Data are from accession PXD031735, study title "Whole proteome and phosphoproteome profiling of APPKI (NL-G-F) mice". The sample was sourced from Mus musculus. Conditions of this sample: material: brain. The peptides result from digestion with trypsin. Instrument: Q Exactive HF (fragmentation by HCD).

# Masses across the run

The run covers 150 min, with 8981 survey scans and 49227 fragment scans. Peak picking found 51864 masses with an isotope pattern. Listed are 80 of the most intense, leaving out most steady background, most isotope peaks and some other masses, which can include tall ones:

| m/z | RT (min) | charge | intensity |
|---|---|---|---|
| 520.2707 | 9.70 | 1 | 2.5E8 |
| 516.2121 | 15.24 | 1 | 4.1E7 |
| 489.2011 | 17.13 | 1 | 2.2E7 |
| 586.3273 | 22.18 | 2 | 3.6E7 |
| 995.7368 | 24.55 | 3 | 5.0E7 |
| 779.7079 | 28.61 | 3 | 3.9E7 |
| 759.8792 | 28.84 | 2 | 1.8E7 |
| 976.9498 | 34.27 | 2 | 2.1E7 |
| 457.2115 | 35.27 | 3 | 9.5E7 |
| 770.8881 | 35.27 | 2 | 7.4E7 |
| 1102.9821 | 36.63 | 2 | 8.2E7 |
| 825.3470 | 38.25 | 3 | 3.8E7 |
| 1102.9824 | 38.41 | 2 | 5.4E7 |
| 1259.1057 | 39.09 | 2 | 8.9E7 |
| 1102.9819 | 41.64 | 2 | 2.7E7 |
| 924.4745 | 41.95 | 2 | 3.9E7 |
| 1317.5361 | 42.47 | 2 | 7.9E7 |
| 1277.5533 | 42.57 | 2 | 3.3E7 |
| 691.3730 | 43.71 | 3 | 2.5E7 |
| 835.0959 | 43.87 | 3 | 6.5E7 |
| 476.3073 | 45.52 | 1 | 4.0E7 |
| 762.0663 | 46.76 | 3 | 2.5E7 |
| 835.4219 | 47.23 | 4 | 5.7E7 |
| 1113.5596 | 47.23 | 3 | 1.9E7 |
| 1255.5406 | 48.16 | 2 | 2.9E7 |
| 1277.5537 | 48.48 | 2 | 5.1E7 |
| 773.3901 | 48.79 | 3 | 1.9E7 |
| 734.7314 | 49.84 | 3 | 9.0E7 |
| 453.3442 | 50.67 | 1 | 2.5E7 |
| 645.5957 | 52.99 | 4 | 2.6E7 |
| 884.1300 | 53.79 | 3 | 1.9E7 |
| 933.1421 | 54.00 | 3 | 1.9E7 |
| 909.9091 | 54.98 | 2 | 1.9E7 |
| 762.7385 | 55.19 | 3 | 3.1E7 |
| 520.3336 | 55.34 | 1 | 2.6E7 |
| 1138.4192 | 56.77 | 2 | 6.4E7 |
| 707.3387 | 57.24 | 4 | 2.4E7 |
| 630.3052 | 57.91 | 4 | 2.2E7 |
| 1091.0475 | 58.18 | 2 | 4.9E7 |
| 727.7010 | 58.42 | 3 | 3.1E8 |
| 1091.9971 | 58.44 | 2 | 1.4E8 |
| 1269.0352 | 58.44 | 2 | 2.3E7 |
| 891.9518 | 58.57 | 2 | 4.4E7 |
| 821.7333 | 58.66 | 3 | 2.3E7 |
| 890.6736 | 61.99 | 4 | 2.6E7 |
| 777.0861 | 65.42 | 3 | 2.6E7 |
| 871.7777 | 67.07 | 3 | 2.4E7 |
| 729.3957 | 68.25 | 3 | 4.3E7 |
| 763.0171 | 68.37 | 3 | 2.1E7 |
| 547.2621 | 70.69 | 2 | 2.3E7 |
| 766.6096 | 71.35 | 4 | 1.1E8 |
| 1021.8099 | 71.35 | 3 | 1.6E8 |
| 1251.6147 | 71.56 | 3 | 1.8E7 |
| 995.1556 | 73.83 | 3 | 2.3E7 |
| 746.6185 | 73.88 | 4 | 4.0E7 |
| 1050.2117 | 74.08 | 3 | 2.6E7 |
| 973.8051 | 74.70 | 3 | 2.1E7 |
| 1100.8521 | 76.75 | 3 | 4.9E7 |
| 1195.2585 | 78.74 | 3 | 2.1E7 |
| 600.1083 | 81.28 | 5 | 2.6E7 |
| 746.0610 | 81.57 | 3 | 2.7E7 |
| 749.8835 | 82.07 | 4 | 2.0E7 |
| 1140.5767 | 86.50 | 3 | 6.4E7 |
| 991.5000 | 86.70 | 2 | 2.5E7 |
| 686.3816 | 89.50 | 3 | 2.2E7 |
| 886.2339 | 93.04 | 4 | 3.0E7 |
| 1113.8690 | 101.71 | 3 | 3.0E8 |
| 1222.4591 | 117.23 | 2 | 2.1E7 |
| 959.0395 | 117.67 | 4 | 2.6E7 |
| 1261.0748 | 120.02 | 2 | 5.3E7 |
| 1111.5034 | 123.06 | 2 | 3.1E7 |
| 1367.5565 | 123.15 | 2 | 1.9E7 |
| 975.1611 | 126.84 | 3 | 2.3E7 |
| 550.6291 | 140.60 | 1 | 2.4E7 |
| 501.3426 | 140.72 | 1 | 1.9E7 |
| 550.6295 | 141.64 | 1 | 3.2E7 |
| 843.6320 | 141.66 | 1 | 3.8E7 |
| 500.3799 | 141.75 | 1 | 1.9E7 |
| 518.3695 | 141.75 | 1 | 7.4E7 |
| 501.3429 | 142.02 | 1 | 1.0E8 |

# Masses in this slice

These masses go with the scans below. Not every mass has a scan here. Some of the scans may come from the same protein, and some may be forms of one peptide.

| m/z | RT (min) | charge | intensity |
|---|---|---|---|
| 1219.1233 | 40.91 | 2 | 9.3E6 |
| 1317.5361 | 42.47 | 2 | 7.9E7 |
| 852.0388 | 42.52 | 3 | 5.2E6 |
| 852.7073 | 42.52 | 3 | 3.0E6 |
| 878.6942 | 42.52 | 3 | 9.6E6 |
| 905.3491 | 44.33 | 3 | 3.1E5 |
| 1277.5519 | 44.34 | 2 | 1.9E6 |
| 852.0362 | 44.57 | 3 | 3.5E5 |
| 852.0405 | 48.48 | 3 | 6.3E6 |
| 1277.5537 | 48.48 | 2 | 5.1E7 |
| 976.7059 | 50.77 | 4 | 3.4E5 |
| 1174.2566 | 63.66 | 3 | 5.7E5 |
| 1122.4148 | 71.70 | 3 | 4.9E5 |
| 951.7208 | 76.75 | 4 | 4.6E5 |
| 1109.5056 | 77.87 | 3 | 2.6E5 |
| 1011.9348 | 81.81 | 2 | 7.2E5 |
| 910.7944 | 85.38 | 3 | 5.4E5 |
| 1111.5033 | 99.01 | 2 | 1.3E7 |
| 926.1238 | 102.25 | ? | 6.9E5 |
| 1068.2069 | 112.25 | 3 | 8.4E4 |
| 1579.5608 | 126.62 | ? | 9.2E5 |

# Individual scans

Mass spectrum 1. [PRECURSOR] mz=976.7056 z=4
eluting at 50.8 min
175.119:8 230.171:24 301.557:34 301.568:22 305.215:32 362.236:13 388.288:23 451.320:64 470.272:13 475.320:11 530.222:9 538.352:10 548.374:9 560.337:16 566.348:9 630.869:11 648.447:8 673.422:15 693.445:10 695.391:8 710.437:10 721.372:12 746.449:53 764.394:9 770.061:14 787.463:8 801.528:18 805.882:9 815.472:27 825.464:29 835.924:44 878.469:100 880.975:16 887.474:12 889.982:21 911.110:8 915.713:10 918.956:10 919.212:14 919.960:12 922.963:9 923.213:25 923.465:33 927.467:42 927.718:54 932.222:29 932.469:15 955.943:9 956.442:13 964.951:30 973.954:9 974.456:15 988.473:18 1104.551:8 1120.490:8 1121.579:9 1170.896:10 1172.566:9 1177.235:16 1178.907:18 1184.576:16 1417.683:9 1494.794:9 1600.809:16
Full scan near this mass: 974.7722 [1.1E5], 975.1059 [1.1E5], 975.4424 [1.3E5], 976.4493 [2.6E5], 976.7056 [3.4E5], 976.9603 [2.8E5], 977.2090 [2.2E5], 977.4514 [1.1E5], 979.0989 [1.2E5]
Labelled peaks: intact tag 305.215, b1 362.236, y1 451.320, b2 475.320, EDRE internal 530.222, y2 538.352, y4 710.437, b4 746.449, b5-98 815.472, y14-98^2+ 880.975, b15-98^2+ 973.954, b15-98^2+ isotope 974.456, b11-98 1417.683
Rank 1: [+304.2071]-GLRDS[+79.9663]PSSSEDREEDEPS[+79.9663]SRPVTSQTASK[+304.2071] picked at isotope +1
Confidence in the match: 0.15
Not ruled out: [+304.2071]-GLRDS[+79.9663]PSSSEDREEDEPSS[+79.9663]RPVTSQTASK[+304.2071] picked at isotope +1 (0.15); [+304.2071]-GLRDS[+79.9663]PSSSEDREEDEPSSRPVTS[+79.9663]QTASK[+304.2071] picked at isotope +1 (0.15); [+304.2071]-GLRDS[+79.9663]PSSSEDREEDEPSSRPVT[+79.9663]SQTASK[+304.2071] picked at isotope +1 (0.10); another sequence or form (0.45)
The doubt is over which residue is modified.
From: Torsin-1A-interacting protein 1 (Tor1aip1, Q921T2), if the peptide is right

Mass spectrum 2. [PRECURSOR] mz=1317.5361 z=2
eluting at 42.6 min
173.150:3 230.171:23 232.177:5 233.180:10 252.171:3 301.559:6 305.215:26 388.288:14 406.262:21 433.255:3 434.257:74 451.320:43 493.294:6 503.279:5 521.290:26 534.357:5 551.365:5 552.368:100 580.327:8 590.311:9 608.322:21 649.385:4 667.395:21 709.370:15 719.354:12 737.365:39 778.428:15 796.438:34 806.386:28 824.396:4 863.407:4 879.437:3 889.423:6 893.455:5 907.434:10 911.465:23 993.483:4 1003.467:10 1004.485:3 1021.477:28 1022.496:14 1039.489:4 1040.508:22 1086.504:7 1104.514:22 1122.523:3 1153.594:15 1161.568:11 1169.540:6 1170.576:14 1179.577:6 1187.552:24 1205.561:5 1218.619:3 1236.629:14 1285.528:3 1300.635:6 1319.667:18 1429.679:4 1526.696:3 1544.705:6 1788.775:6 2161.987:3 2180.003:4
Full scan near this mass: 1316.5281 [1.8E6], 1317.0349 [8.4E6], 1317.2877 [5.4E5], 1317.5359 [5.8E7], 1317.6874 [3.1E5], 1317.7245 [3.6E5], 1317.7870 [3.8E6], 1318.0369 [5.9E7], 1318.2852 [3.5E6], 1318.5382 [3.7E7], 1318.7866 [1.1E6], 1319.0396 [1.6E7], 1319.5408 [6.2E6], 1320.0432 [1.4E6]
Labelled peaks: intact tag 305.215, a1 406.262, b1 434.257, y1 451.320, a2 493.294, b2-18 503.279, b2 521.290, y2-18 534.357, y2 552.368, a3 580.327, b3-18 590.311, b3 608.322, y3-18 649.385, y3 667.395, a4 709.370, b4-18 719.354, b4 737.365, y4-18 778.428, y4 796.438, b5-18 806.386, b5 824.396, y5-18 893.455, b6-98 907.434, y5 911.465, b7-98 1021.477, y6-18 1022.496, y6 1040.508, y7 1153.594, y8-98 1236.629
Rank 1: [+304.2071]-ESSEST[+79.9663]NT[+79.9663]T[+79.9663]IEDEDTK[+304.2071]
Confidence in the match: 0.95
From: Calcium/calmodulin-dependent protein kinase type II subunit alpha (Camk2a, P11798)

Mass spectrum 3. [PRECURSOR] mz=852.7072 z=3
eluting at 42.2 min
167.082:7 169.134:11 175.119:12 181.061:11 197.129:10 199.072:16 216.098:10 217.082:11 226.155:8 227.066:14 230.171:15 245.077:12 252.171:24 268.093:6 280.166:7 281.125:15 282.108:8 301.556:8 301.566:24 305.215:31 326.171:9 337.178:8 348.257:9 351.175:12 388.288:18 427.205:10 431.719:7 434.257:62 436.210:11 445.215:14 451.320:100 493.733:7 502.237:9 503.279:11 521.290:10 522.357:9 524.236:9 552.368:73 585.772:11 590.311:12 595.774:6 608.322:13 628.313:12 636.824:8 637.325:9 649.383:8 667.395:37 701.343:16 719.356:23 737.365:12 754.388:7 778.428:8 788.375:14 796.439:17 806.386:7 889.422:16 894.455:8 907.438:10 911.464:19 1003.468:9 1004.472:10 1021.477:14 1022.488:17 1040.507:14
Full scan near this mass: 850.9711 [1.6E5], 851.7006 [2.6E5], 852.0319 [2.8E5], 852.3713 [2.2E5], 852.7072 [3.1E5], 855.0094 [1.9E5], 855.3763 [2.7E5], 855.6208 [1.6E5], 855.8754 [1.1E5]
Labelled peaks: SE-18 internal 199.072, TN internal 216.098, SE internal 217.082, ED-18 internal 227.066, ED internal 245.077, intact tag 305.215, b1 434.257, y1 451.320, b2-18 503.279, b2 521.290, y2 552.368, b3-18 590.311, b3 608.322, y3-18 649.383, y3 667.395, b4-18 719.356, b4 737.365, y4-18 778.428, y4 796.439, b5-98 806.386, b6-98 907.438, y5 911.464, b7-98 1021.477, y6-18 1022.488, y6 1040.507
Rank 1: [+304.2071]-ESSES[+79.9663]TNT[+79.9663]TIEDEDTK[+304.2071] picked at isotope +2
Confidence in the match: 0.30
Not ruled out: [+304.2071]-ESSES[+79.9663]TNTT[+79.9663]IEDEDTK[+304.2071] picked at isotope +2 (0.30); [+304.2071]-ESSEST[+79.9663]NT[+79.9663]TIEDEDTK[+304.2071] picked at isotope +2 (0.15); [+304.2071]-ESSEST[+79.9663]NTT[+79.9663]IEDEDTK[+304.2071] picked at isotope +2 (0.15)
The doubt is over which residue is modified.
From: Calcium/calmodulin-dependent protein kinase type II subunit alpha (Camk2a, P11798)

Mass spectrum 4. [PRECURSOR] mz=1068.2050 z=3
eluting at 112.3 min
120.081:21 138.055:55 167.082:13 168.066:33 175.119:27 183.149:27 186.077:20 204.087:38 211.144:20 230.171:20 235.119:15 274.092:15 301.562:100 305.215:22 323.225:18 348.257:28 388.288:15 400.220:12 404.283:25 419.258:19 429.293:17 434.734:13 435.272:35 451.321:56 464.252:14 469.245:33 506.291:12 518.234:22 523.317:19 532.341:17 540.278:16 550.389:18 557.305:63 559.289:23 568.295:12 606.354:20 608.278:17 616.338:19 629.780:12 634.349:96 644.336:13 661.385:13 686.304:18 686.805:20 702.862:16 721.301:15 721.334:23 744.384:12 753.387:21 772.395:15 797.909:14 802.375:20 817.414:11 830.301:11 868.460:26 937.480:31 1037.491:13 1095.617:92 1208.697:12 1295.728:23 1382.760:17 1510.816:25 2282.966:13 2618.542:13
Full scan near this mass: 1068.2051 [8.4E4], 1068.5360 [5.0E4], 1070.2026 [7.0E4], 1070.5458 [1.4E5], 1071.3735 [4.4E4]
Labelled peaks: y1 175.119, LP-28 internal 183.149, LP internal 211.144, PH internal 235.119, intact tag 305.215, b1 419.258, b5^2+ 434.734, b6-98^2+ 469.245, b2 506.291, b6^2+ 518.234, y5-17 540.278, y5 557.305, b8-98^2+ 568.295, a3 606.354, b8-18^2+ 608.278, b3-18 616.338, b3 634.349, y6 644.336, y7 772.395, b13-98^2+ 797.909, b12-18^2+ 802.375, b5 868.460, b6-98 937.480, y10 1095.617, y11 1208.697, y12 1295.728, y13 1382.760, y15 1510.816
Rank 1: [+304.2071]-NSQPHS[+79.9663]PTSSLTAGASSLPLLQSPPSTR
Confidence in the match: 0.99
From: Angiomotin (Amot, Q8VHG2)

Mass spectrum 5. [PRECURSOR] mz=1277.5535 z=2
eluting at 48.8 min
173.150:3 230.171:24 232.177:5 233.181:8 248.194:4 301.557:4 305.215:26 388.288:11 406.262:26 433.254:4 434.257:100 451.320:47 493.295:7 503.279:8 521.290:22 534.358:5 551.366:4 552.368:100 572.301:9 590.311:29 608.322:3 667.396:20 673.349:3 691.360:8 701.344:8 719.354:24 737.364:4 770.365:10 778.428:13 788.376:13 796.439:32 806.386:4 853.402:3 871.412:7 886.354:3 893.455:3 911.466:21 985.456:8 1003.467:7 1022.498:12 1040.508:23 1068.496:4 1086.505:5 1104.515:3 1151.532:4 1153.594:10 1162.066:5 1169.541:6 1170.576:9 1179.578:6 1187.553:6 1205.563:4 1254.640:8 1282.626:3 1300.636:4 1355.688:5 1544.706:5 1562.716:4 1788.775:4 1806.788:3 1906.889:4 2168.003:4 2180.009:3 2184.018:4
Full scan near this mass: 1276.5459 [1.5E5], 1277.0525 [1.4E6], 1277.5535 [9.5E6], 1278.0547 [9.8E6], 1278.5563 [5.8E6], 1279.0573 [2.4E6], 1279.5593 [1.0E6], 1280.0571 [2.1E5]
Relative to scan 2, the neutral mass is about 79.97 Da lighter. Shared peaks include scan 2's b4, y1, y2, y3, y4, y5, y6 and y7.
Labelled peaks: intact tag 305.215, a1 406.262, b1 434.257, y1 451.320, a2 493.295, b2-18 503.279, b2 521.290, y2-18 534.358, y2 552.368, b3-18 590.311, b3 608.322, y3 667.396, b4-18 719.354, b4 737.364, y4-18 778.428, y4 796.439, b5-98 806.386, b5-18 886.354, y5-18 893.455, y5 911.466, y6-18 1022.498, y6 1040.508, y7 1153.594, y8 1254.640, y9 1355.688
Rank 1: [+304.2071]-ESSES[+79.9663]T[+79.9663]NTTIEDEDTK[+304.2071]
Confidence in the match: 0.95
From: Calcium/calmodulin-dependent protein kinase type II subunit alpha (Camk2a, P11798)

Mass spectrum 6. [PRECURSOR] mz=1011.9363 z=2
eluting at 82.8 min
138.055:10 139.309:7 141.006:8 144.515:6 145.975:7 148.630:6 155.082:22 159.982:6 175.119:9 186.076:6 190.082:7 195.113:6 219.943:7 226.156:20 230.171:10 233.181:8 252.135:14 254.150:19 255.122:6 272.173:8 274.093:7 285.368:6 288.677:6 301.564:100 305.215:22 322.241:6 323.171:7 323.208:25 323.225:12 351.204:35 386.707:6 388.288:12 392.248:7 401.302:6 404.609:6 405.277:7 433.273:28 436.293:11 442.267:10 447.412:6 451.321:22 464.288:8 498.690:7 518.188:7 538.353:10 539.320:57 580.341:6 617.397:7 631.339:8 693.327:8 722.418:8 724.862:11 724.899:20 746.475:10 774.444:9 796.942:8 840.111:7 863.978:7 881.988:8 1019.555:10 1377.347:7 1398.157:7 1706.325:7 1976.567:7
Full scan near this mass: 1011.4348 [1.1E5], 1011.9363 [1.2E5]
Labelled peaks: intact tag 305.215, a1 405.277, b1 433.273, y5 442.267, y6 539.320, b2 580.341
Rank 1: [+304.2071]-QFS[+79.9663]TSS[+79.9663]DHEPPGVLG picked at isotope +1
Confidence in the match: 0.10
Not ruled out: [+304.2071]-QFSTS[+79.9663]S[+79.9663]DHEPPGVLG picked at isotope +1 (0.10); [+304.2071]-QFST[+79.9663]SS[+79.9663]DHEPPGVLG picked at isotope +1 (0.05); [+304.2071]-QFS[+79.9663]T[+79.9663]SSDHEPPGVLG picked at isotope +1 (0.05); another sequence or form (0.70)
The doubt is over which residue is modified.
From: TBC1 domain family member 9B (Tbc1d9b, Q5SVR0), if the peptide is right

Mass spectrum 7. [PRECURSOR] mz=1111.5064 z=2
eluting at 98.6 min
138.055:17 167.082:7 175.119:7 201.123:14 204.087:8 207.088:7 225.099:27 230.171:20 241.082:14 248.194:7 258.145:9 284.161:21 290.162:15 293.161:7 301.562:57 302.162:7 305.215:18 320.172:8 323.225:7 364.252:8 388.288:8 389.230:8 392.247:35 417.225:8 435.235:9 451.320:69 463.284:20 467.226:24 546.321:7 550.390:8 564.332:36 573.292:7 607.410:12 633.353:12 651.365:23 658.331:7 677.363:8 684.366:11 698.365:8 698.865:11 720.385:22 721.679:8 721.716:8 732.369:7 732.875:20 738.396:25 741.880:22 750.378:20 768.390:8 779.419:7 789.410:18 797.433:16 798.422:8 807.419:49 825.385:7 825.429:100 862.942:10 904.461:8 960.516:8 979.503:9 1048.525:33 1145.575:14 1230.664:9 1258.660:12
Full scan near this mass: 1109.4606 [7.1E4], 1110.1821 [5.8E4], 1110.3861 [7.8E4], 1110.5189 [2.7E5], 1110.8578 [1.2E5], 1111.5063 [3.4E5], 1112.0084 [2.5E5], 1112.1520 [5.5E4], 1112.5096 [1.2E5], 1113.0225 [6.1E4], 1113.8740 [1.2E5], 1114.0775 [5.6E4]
Labelled peaks: y2-98 201.123, HS-18 internal 207.088, HS internal 225.099, intact tag 305.215, a1 364.252, b1 392.247, PIHS internal 435.235, b2 463.284, HSLE internal 467.226, b3-18 546.321, b3 564.332, b4-18 633.353, b4 651.365, PIHSLE internal 677.363, b12-98^2+ 698.365, b12-98^2+ isotope 698.865, b5-18 720.385, b5 738.396, b13-98^2+ 741.880, y7-98 768.390, a6 797.433, b14-98^2+ 798.422, b6-18 807.419, b6 825.429, b15-98^2+ 862.942, b8 979.503, b9-98 1048.525, b10-98 1145.575, b11-98 1258.660
Rank 1: [+304.2071]-SATSSSPGS[+79.9663]PIHSLETS[+79.9663]L
Confidence in the match: 0.75
Not ruled out: [+304.2071]-SATSSSPGS[+79.9663]PIHSLET[+79.9663]SL (0.20)
The doubt is over which residue is modified.
From: Plasma membrane calcium-transporting ATPase 2 (Atp2b2, Q9R0K7) (or a close relative)

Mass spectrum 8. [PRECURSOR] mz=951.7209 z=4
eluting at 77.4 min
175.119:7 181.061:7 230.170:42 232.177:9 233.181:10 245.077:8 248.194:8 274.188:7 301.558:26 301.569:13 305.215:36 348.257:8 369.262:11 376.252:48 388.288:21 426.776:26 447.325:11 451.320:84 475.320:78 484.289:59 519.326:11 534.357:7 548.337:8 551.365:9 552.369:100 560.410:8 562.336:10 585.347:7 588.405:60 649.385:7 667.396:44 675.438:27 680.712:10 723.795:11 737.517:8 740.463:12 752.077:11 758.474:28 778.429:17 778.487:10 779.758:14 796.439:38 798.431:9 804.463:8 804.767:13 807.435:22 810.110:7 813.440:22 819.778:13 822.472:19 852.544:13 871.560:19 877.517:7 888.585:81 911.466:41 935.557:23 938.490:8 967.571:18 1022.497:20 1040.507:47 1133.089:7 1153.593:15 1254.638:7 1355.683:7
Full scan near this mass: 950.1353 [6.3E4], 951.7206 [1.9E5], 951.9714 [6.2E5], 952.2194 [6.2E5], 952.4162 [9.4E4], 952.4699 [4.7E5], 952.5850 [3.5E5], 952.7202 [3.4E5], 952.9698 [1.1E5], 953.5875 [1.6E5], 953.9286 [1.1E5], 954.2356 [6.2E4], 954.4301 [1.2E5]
Labelled peaks: intact tag 305.215, b1^2+ 369.262, y1 451.320, y2-18 534.357, y2 552.369, y3-18 649.385, y3 667.396, b1 737.517, y4-18 778.429, y4 796.439, y5 911.466, y6-18 1022.497, y6 1040.507, y7 1153.593, y8 1254.638, y9 1355.683
Rank 1: [+304.2071]-K[+304.2071]NDGVK[+304.2071]ES[+79.9663]S[+79.9663]ESTNTTIEDEDTK[+304.2071]
Confidence in the match: 0.20
Not ruled out: [+304.2071]-K[+304.2071]NDGVK[+304.2071]ES[+79.9663]SES[+79.9663]TNTTIEDEDTK[+304.2071] (0.15); [+304.2071]-K[+304.2071]NDGVK[+304.2071]ESS[+79.9663]ES[+79.9663]TNTTIEDEDTK[+304.2071] (0.15); [+304.2071]-K[+304.2071]NDGVK[+304.2071]ESS[+79.9663]EST[+79.9663]NTTIEDEDTK[+304.2071] (0.10); another sequence or form (0.40)
The doubt is over which residue is modified.
From: Calcium/calmodulin-dependent protein kinase type II subunit alpha (Camk2a, P11798), if the peptide is right

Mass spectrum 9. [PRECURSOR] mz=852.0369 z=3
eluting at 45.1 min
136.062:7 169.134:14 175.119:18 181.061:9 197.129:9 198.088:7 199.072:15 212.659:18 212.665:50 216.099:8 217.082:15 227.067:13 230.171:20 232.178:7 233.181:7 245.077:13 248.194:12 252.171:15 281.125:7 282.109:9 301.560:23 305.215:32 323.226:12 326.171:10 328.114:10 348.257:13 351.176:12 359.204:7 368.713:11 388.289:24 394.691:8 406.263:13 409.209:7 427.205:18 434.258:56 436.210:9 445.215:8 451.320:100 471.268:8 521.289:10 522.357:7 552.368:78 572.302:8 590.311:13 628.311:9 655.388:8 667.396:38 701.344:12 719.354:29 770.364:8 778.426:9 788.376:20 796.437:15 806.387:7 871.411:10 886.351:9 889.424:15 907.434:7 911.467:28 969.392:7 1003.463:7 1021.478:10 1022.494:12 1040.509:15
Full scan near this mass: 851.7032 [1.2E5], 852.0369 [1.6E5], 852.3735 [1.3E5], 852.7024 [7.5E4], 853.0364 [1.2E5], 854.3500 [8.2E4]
Labelled peaks: TN-18 internal 198.088, ES-18 internal 199.072, TN internal 216.099, ES internal 217.082, ED-18 internal 227.067, ED internal 245.077, intact tag 305.215, a1 406.263, b1 434.258, y1 451.320, b2 521.289, y2 552.368, b3-98 590.311, y3 667.396, b4-98 719.354, y4-18 778.426, y4 796.437, b5-98 806.387, b5-18 886.351, b6-98 907.434, y5 911.467, b7-98 1021.478, y6-18 1022.494, y6 1040.509
Rank 1: [+304.2071]-ESS[+79.9663]ESTNT[+79.9663]TIEDEDTK[+304.2071]
Confidence in the match: 0.50
Not ruled out: [+304.2071]-ESS[+79.9663]ESTNTT[+79.9663]IEDEDTK[+304.2071] (0.35); another sequence or form (0.15)
The doubt is over which residue is modified.
From: Calcium/calmodulin-dependent protein kinase type II subunit alpha (Camk2a, P11798)

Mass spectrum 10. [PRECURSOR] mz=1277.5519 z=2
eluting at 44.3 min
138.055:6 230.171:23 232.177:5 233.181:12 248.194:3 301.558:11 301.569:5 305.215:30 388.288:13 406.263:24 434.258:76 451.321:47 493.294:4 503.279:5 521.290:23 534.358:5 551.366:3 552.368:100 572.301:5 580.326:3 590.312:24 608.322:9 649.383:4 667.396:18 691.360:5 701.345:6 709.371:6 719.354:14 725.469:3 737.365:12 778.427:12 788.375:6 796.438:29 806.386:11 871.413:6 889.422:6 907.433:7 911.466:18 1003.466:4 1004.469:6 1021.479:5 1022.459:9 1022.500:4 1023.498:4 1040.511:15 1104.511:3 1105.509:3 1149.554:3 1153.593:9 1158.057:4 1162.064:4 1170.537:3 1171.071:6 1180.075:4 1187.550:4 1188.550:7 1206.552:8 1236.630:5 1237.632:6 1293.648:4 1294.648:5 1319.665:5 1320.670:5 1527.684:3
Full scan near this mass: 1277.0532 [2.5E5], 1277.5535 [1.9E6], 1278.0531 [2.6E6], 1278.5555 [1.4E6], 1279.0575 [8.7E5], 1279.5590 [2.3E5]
Labelled peaks: intact tag 305.215, a1 406.263, b1 434.258, y1 451.321, a2 493.294, b2-18 503.279, b2 521.290, y2-18 534.358, y2 552.368, a3 580.326, b3-18 590.312, b3 608.322, y3-18 649.383, y3 667.396, a4 709.371, b4-18 719.354, b4 737.365, y4-18 778.427, y4 796.438, b5-98 806.386, b6-98 907.433, y5 911.466, b7-98 1021.479, y6-18 1022.500, y6-18 isotope 1023.498, y6 1040.511, y7 1153.593, y8-98 1236.630, y8-98 isotope 1237.632
Rank 1: [+304.2071]-ESSES[+79.9663]TNTT[+79.9663]IEDEDTK[+304.2071]
Confidence in the match: 0.40
Not ruled out: [+304.2071]-ESSESTNT[+79.9663]T[+79.9663]IEDEDTK[+304.2071] (0.25); [+304.2071]-ESSEST[+79.9663]NTT[+79.9663]IEDEDTK[+304.2071] (0.20); [+304.2071]-ESSES[+79.9663]TNT[+79.9663]TIEDEDTK[+304.2071] (0.05)
The doubt is over which residue is modified.
From: Calcium/calmodulin-dependent protein kinase type II subunit alpha (Camk2a, P11798)

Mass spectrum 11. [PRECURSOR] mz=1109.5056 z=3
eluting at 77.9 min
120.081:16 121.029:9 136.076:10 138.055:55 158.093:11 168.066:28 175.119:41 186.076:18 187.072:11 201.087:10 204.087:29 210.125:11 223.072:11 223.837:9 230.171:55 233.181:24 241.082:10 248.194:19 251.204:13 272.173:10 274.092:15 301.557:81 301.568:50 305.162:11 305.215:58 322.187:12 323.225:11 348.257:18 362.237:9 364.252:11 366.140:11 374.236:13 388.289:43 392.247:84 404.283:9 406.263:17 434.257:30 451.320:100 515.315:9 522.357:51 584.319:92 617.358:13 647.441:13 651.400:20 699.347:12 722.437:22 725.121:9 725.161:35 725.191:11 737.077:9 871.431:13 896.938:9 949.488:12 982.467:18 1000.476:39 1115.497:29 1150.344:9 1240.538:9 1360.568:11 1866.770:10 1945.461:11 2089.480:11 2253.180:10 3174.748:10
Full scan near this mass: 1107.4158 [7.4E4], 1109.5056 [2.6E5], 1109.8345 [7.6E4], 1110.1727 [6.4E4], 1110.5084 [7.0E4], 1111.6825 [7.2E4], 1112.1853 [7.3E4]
Labelled peaks: immonium F 120.081, immonium Y 136.076, y1-17 158.093, y1 175.119, y2-17 305.162, intact tag 305.215, y2 322.187, a1 364.252, b1 392.247, y4 584.319, b3 617.358, y5 699.347, y7 871.431, y8-18 982.467, y8 1000.476, y9 1115.497
Rank 1: [+304.2071]-SPQGS[+79.9663]SESTSSDK[+304.2071]EDDEATDYVFR picked at isotope +1
Confidence in the match: 0.55
Not ruled out: [+304.2071]-SPQGSS[+79.9663]ESTSSDK[+304.2071]EDDEATDYVFR picked at isotope +1 (0.25); another sequence or form (0.20)
The doubt is over which residue is modified.
From: Small G protein signaling modulator 1 (Sgsm1, Q8BPQ7), if the peptide is right

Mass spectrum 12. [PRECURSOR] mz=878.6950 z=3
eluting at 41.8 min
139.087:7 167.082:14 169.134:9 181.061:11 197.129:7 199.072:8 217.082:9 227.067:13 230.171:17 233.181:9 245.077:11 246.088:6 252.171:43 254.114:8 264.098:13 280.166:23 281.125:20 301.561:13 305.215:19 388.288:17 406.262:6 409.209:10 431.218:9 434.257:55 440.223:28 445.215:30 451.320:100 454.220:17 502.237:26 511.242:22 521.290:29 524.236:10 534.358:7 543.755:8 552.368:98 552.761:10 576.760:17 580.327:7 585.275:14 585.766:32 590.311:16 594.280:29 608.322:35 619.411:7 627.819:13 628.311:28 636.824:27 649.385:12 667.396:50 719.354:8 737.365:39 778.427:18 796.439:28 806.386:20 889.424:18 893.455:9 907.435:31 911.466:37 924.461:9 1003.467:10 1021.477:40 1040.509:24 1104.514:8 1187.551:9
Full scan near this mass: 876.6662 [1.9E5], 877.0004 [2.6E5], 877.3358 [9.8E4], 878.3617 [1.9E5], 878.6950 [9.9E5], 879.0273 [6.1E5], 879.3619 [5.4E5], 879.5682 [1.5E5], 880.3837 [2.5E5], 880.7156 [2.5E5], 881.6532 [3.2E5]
The same neutral mass as scan 2, at another charge. A modification may sit on another residue here, which would move the fragments between the two sites. Recurring here: that scan's b3, b4, y1, y2, y3, y4, y5 and y6.
Labelled peaks: SE-18 internal 199.072, SE internal 217.082, ED-18 internal 227.067, ED internal 245.077, intact tag 305.215, a1 406.262, b1 434.257, y1 451.320, b2 521.290, y2-18 534.358, y2 552.368, a3 580.327, b3-18 590.311, b3 608.322, y3-18 649.385, y3 667.396, b4-18 719.354, b4 737.365, y4-18 778.427, y4 796.439, b5-98 806.386, y5-18 893.455, b6-98 907.435, y5 911.466, b7-98 1021.477, y6 1040.509
Rank 1: [+304.2071]-ESSES[+79.9663]TNT[+79.9663]T[+79.9663]IEDEDTK[+304.2071]
Confidence in the match: 0.55
Not ruled out: [+304.2071]-ESSEST[+79.9663]NT[+79.9663]T[+79.9663]IEDEDTK[+304.2071] (0.45)
The doubt is over which residue is modified.
From: Calcium/calmodulin-dependent protein kinase type II subunit alpha (Camk2a, P11798)

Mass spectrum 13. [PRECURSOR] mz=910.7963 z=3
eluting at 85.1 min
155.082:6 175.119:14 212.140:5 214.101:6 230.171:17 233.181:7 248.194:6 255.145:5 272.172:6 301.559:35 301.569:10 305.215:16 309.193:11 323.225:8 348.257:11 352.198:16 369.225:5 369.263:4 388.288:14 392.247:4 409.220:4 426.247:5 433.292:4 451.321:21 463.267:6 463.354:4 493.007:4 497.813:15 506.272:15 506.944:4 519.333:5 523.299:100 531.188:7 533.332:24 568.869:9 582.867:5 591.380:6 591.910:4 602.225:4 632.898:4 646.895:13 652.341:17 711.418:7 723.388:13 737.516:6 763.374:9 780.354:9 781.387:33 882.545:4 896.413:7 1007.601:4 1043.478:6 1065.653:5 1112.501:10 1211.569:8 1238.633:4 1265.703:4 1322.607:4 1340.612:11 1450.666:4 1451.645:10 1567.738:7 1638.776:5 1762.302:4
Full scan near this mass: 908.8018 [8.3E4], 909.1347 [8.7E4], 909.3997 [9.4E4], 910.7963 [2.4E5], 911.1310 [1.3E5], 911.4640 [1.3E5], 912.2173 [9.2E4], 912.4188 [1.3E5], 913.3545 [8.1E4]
Labelled peaks: PG internal 155.082, y1 175.119, y2-17 255.145, y2 272.172, intact tag 305.215, y3-17 352.198, y3 369.225, b1^2+ 369.263, y4-17 409.220, y4 426.247, b2^2+ 433.292, b3^2+ 497.813, y5-17 506.272, y5 523.299, b4^2+ 533.332, b5^2+ 582.867, b6^2+ 646.895, y6 652.341, b7^2+ 711.418, b1 737.516, y7-18 763.374, y7 781.387, y8 896.413, y9 1043.478, b4 1065.653, y10-98 1112.501, y11-98 1211.569, y12-98 1340.612, y14-98 1567.738, y15-98 1638.776
Rank 1: [+304.2071]-K[+304.2071]QEAVQEVS[+79.9663]FDEEPGPPR
Confidence in the match: 0.99
From: Microtubule-associated serine/threonine-protein kinase 3 (Mast3, Q3U214)

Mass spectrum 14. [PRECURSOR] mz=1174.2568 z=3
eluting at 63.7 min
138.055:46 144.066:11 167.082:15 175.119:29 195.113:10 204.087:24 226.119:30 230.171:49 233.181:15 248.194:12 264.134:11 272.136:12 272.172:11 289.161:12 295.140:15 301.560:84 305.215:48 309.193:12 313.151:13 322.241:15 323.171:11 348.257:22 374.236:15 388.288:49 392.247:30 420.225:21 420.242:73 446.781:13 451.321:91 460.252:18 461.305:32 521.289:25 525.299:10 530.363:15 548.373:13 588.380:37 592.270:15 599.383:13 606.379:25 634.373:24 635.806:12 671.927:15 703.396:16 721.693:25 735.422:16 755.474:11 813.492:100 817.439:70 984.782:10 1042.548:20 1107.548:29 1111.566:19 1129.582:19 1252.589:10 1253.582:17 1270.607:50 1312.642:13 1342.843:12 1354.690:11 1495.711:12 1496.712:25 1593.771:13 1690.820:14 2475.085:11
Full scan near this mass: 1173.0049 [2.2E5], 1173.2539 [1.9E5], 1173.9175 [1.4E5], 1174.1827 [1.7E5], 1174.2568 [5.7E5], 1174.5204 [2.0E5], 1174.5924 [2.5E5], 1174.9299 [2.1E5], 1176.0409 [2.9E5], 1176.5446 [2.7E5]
Labelled peaks: PQS-18 internal 295.140, intact tag 305.215, PQS internal 313.151, PQP internal 323.171, a1 392.247, b1 420.242, y1 451.321, b2 521.289, y2 588.380, a3 606.379, b3 634.373, y6^2+ 671.927, b4-98 703.396, PK[+304.2071]PQ internal 755.474, y4 813.492, b5-98 817.439, b7-98 1042.548, b8-98 1129.582, y6 1342.843, b10-98 1354.690
Rank 1: [+304.2071]-DTLS[+79.9663]NPQSPQPSPYNS[+79.9663]PK[+304.2071]PQHK[+304.2071] picked at isotope +1
Confidence in the match: 0.50
Not ruled out: [+304.2071]-DTLS[+79.9663]NPQSPQPS[+79.9663]PYNSPK[+304.2071]PQHK[+304.2071] picked at isotope +1 (0.30); [+304.2071]-DTLS[+79.9663]NPQSPQPSPY[+79.9663]NSPK[+304.2071]PQHK[+304.2071] picked at isotope +1 (0.10)
The doubt is over which residue is modified.
From: E3 ubiquitin-protein ligase NEDD4-like (Nedd4l, Q8CFI0)

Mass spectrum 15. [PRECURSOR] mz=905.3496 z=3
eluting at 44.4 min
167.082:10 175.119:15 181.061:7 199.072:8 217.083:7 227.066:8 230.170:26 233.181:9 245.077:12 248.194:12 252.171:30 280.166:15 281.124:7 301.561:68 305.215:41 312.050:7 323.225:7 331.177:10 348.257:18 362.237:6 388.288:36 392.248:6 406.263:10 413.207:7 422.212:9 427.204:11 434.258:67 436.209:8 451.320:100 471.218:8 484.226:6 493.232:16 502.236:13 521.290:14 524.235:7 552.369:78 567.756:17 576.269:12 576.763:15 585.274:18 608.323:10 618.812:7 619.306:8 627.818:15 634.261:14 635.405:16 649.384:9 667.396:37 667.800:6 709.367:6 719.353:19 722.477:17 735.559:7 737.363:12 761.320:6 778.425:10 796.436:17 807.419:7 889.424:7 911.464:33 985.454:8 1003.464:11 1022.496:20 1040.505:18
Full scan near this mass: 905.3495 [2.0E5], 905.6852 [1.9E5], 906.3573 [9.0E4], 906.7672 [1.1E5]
Compared with scan 2, this peptide measures about 79.97 Da heavier. The peaks in common include scan 2's b3, b4, y1, y2, y3, y4, y5 and y6.
Labelled peaks: SE-18 internal 199.072, SE internal 217.083, ED-18 internal 227.066, ED internal 245.077, intact tag 305.215, a1 406.263, b1 434.258, y1 451.320, b2 521.290, y2 552.369, b3 608.323, y8-98^2+ 618.812, y3-18 649.384, y3 667.396, y8^2+ 667.800, a4 709.367, b4-18 719.353, b4 737.363, y4-18 778.425, y4 796.436, y5 911.464, y6-18 1022.496, y6 1040.505
Rank 1: [+304.2071]-ESSES[+79.9663]T[+79.9663]NT[+79.9663]T[+79.9663]IEDEDTK[+304.2071]
Confidence in the match: 0.95
From: Calcium/calmodulin-dependent protein kinase type II subunit alpha (Camk2a, P11798)

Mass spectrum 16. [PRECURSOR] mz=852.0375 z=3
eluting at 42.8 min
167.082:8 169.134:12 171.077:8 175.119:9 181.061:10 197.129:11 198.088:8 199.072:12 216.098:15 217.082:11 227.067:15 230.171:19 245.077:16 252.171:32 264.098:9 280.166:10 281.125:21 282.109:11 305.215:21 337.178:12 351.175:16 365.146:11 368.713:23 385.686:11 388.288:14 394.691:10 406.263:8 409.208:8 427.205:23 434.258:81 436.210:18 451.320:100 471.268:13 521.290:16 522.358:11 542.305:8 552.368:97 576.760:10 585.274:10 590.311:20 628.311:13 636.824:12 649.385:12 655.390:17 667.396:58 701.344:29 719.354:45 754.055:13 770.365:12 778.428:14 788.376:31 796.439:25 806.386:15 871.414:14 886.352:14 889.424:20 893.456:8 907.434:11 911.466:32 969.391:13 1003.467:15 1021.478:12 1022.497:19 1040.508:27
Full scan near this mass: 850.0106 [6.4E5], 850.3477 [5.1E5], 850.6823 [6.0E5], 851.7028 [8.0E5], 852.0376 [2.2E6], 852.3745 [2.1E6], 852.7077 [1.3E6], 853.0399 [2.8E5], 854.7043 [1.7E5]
Labelled peaks: TN-18 internal 198.088, ES-18 internal 199.072, TN internal 216.098, ES internal 217.082, ED-18 internal 227.067, ED internal 245.077, intact tag 305.215, a1 406.263, b1 434.258, y1 451.320, b2 521.290, y2 552.368, b3-98 590.311, y3-18 649.385, y3 667.396, b4-98 719.354, y4-18 778.428, y4 796.439, b5-98 806.386, b5-18 886.352, y5-18 893.456, b6-98 907.434, y5 911.466, b7-98 1021.478, y6-18 1022.497, y6 1040.508
Rank 1: [+304.2071]-ESS[+79.9663]ESTNTT[+79.9663]IEDEDTK[+304.2071]
Confidence in the match: 0.45
Not ruled out: [+304.2071]-ESS[+79.9663]ESTNT[+79.9663]TIEDEDTK[+304.2071] (0.45)
The doubt is over which residue is modified.
From: Calcium/calmodulin-dependent protein kinase type II subunit alpha (Camk2a, P11798)

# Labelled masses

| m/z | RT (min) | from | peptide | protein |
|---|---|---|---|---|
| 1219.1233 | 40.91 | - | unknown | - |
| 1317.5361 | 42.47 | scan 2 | [+304.2071]-ESSEST[+79.9663]NT[+79.9663]T[+79.9663]IEDEDTK[+304.2071] | Camk2a |
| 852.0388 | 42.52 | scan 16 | [+304.2071]-ESS[+79.9663]ESTNTT[+79.9663]IEDEDTK[+304.2071] (site uncertain) | Camk2a |
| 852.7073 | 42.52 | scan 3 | [+304.2071]-ESSES[+79.9663]TNT[+79.9663]TIEDEDTK[+304.2071] picked at isotope +2 (site uncertain) | Camk2a |
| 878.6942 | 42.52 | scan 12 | [+304.2071]-ESSES[+79.9663]TNT[+79.9663]T[+79.9663]IEDEDTK[+304.2071] (site uncertain) | Camk2a |
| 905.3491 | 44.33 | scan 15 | [+304.2071]-ESSES[+79.9663]T[+79.9663]NT[+79.9663]T[+79.9663]IEDEDTK[+304.2071] | Camk2a |
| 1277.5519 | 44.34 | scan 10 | [+304.2071]-ESSES[+79.9663]TNTT[+79.9663]IEDEDTK[+304.2071] (site uncertain) | Camk2a |
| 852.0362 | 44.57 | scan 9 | [+304.2071]-ESS[+79.9663]ESTNT[+79.9663]TIEDEDTK[+304.2071] (site uncertain) | Camk2a |
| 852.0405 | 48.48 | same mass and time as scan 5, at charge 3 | [+304.2071]-ESSES[+79.9663]T[+79.9663]NTTIEDEDTK[+304.2071] | Camk2a |
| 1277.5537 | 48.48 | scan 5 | [+304.2071]-ESSES[+79.9663]T[+79.9663]NTTIEDEDTK[+304.2071] | Camk2a |
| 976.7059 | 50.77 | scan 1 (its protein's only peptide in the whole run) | [+304.2071]-GLRDS[+79.9663]PSSSEDREEDEPS[+79.9663]SRPVTSQTASK[+304.2071] picked at isotope +1 (only a guess) | Tor1aip1, if the peptide is right (rests on one peptide) |
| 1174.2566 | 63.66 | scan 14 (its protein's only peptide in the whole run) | [+304.2071]-DTLS[+79.9663]NPQSPQPSPYNS[+79.9663]PK[+304.2071]PQHK[+304.2071] picked at isotope +1 (site uncertain) | Nedd4l (rests on one peptide) |
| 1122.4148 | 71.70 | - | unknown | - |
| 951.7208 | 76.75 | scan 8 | [+304.2071]-K[+304.2071]NDGVK[+304.2071]ES[+79.9663]S[+79.9663]ESTNTTIEDEDTK[+304.2071] (only a guess) | Camk2a, if the peptide is right |
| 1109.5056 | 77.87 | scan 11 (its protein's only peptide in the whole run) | [+304.2071]-SPQGS[+79.9663]SESTSSDK[+304.2071]EDDEATDYVFR picked at isotope +1 (uncertain) | Sgsm1, if the peptide is right (rests on one peptide) |
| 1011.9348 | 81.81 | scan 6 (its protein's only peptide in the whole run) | [+304.2071]-QFS[+79.9663]TSS[+79.9663]DHEPPGVLG picked at isotope +1 (only a guess) | Tbc1d9b, if the peptide is right (rests on one peptide) |
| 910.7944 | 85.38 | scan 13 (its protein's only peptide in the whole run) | [+304.2071]-K[+304.2071]QEAVQEVS[+79.9663]FDEEPGPPR | Mast3 (rests on one peptide) |
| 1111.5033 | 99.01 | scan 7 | [+304.2071]-SATSSSPGS[+79.9663]PIHSLETS[+79.9663]L (site uncertain) | Atp2b2 (or a close relative) |
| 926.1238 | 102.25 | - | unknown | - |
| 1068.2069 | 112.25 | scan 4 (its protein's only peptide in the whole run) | [+304.2071]-NSQPHS[+79.9663]PTSSLTAGASSLPLLQSPPSTR | Amot (rests on one peptide) |
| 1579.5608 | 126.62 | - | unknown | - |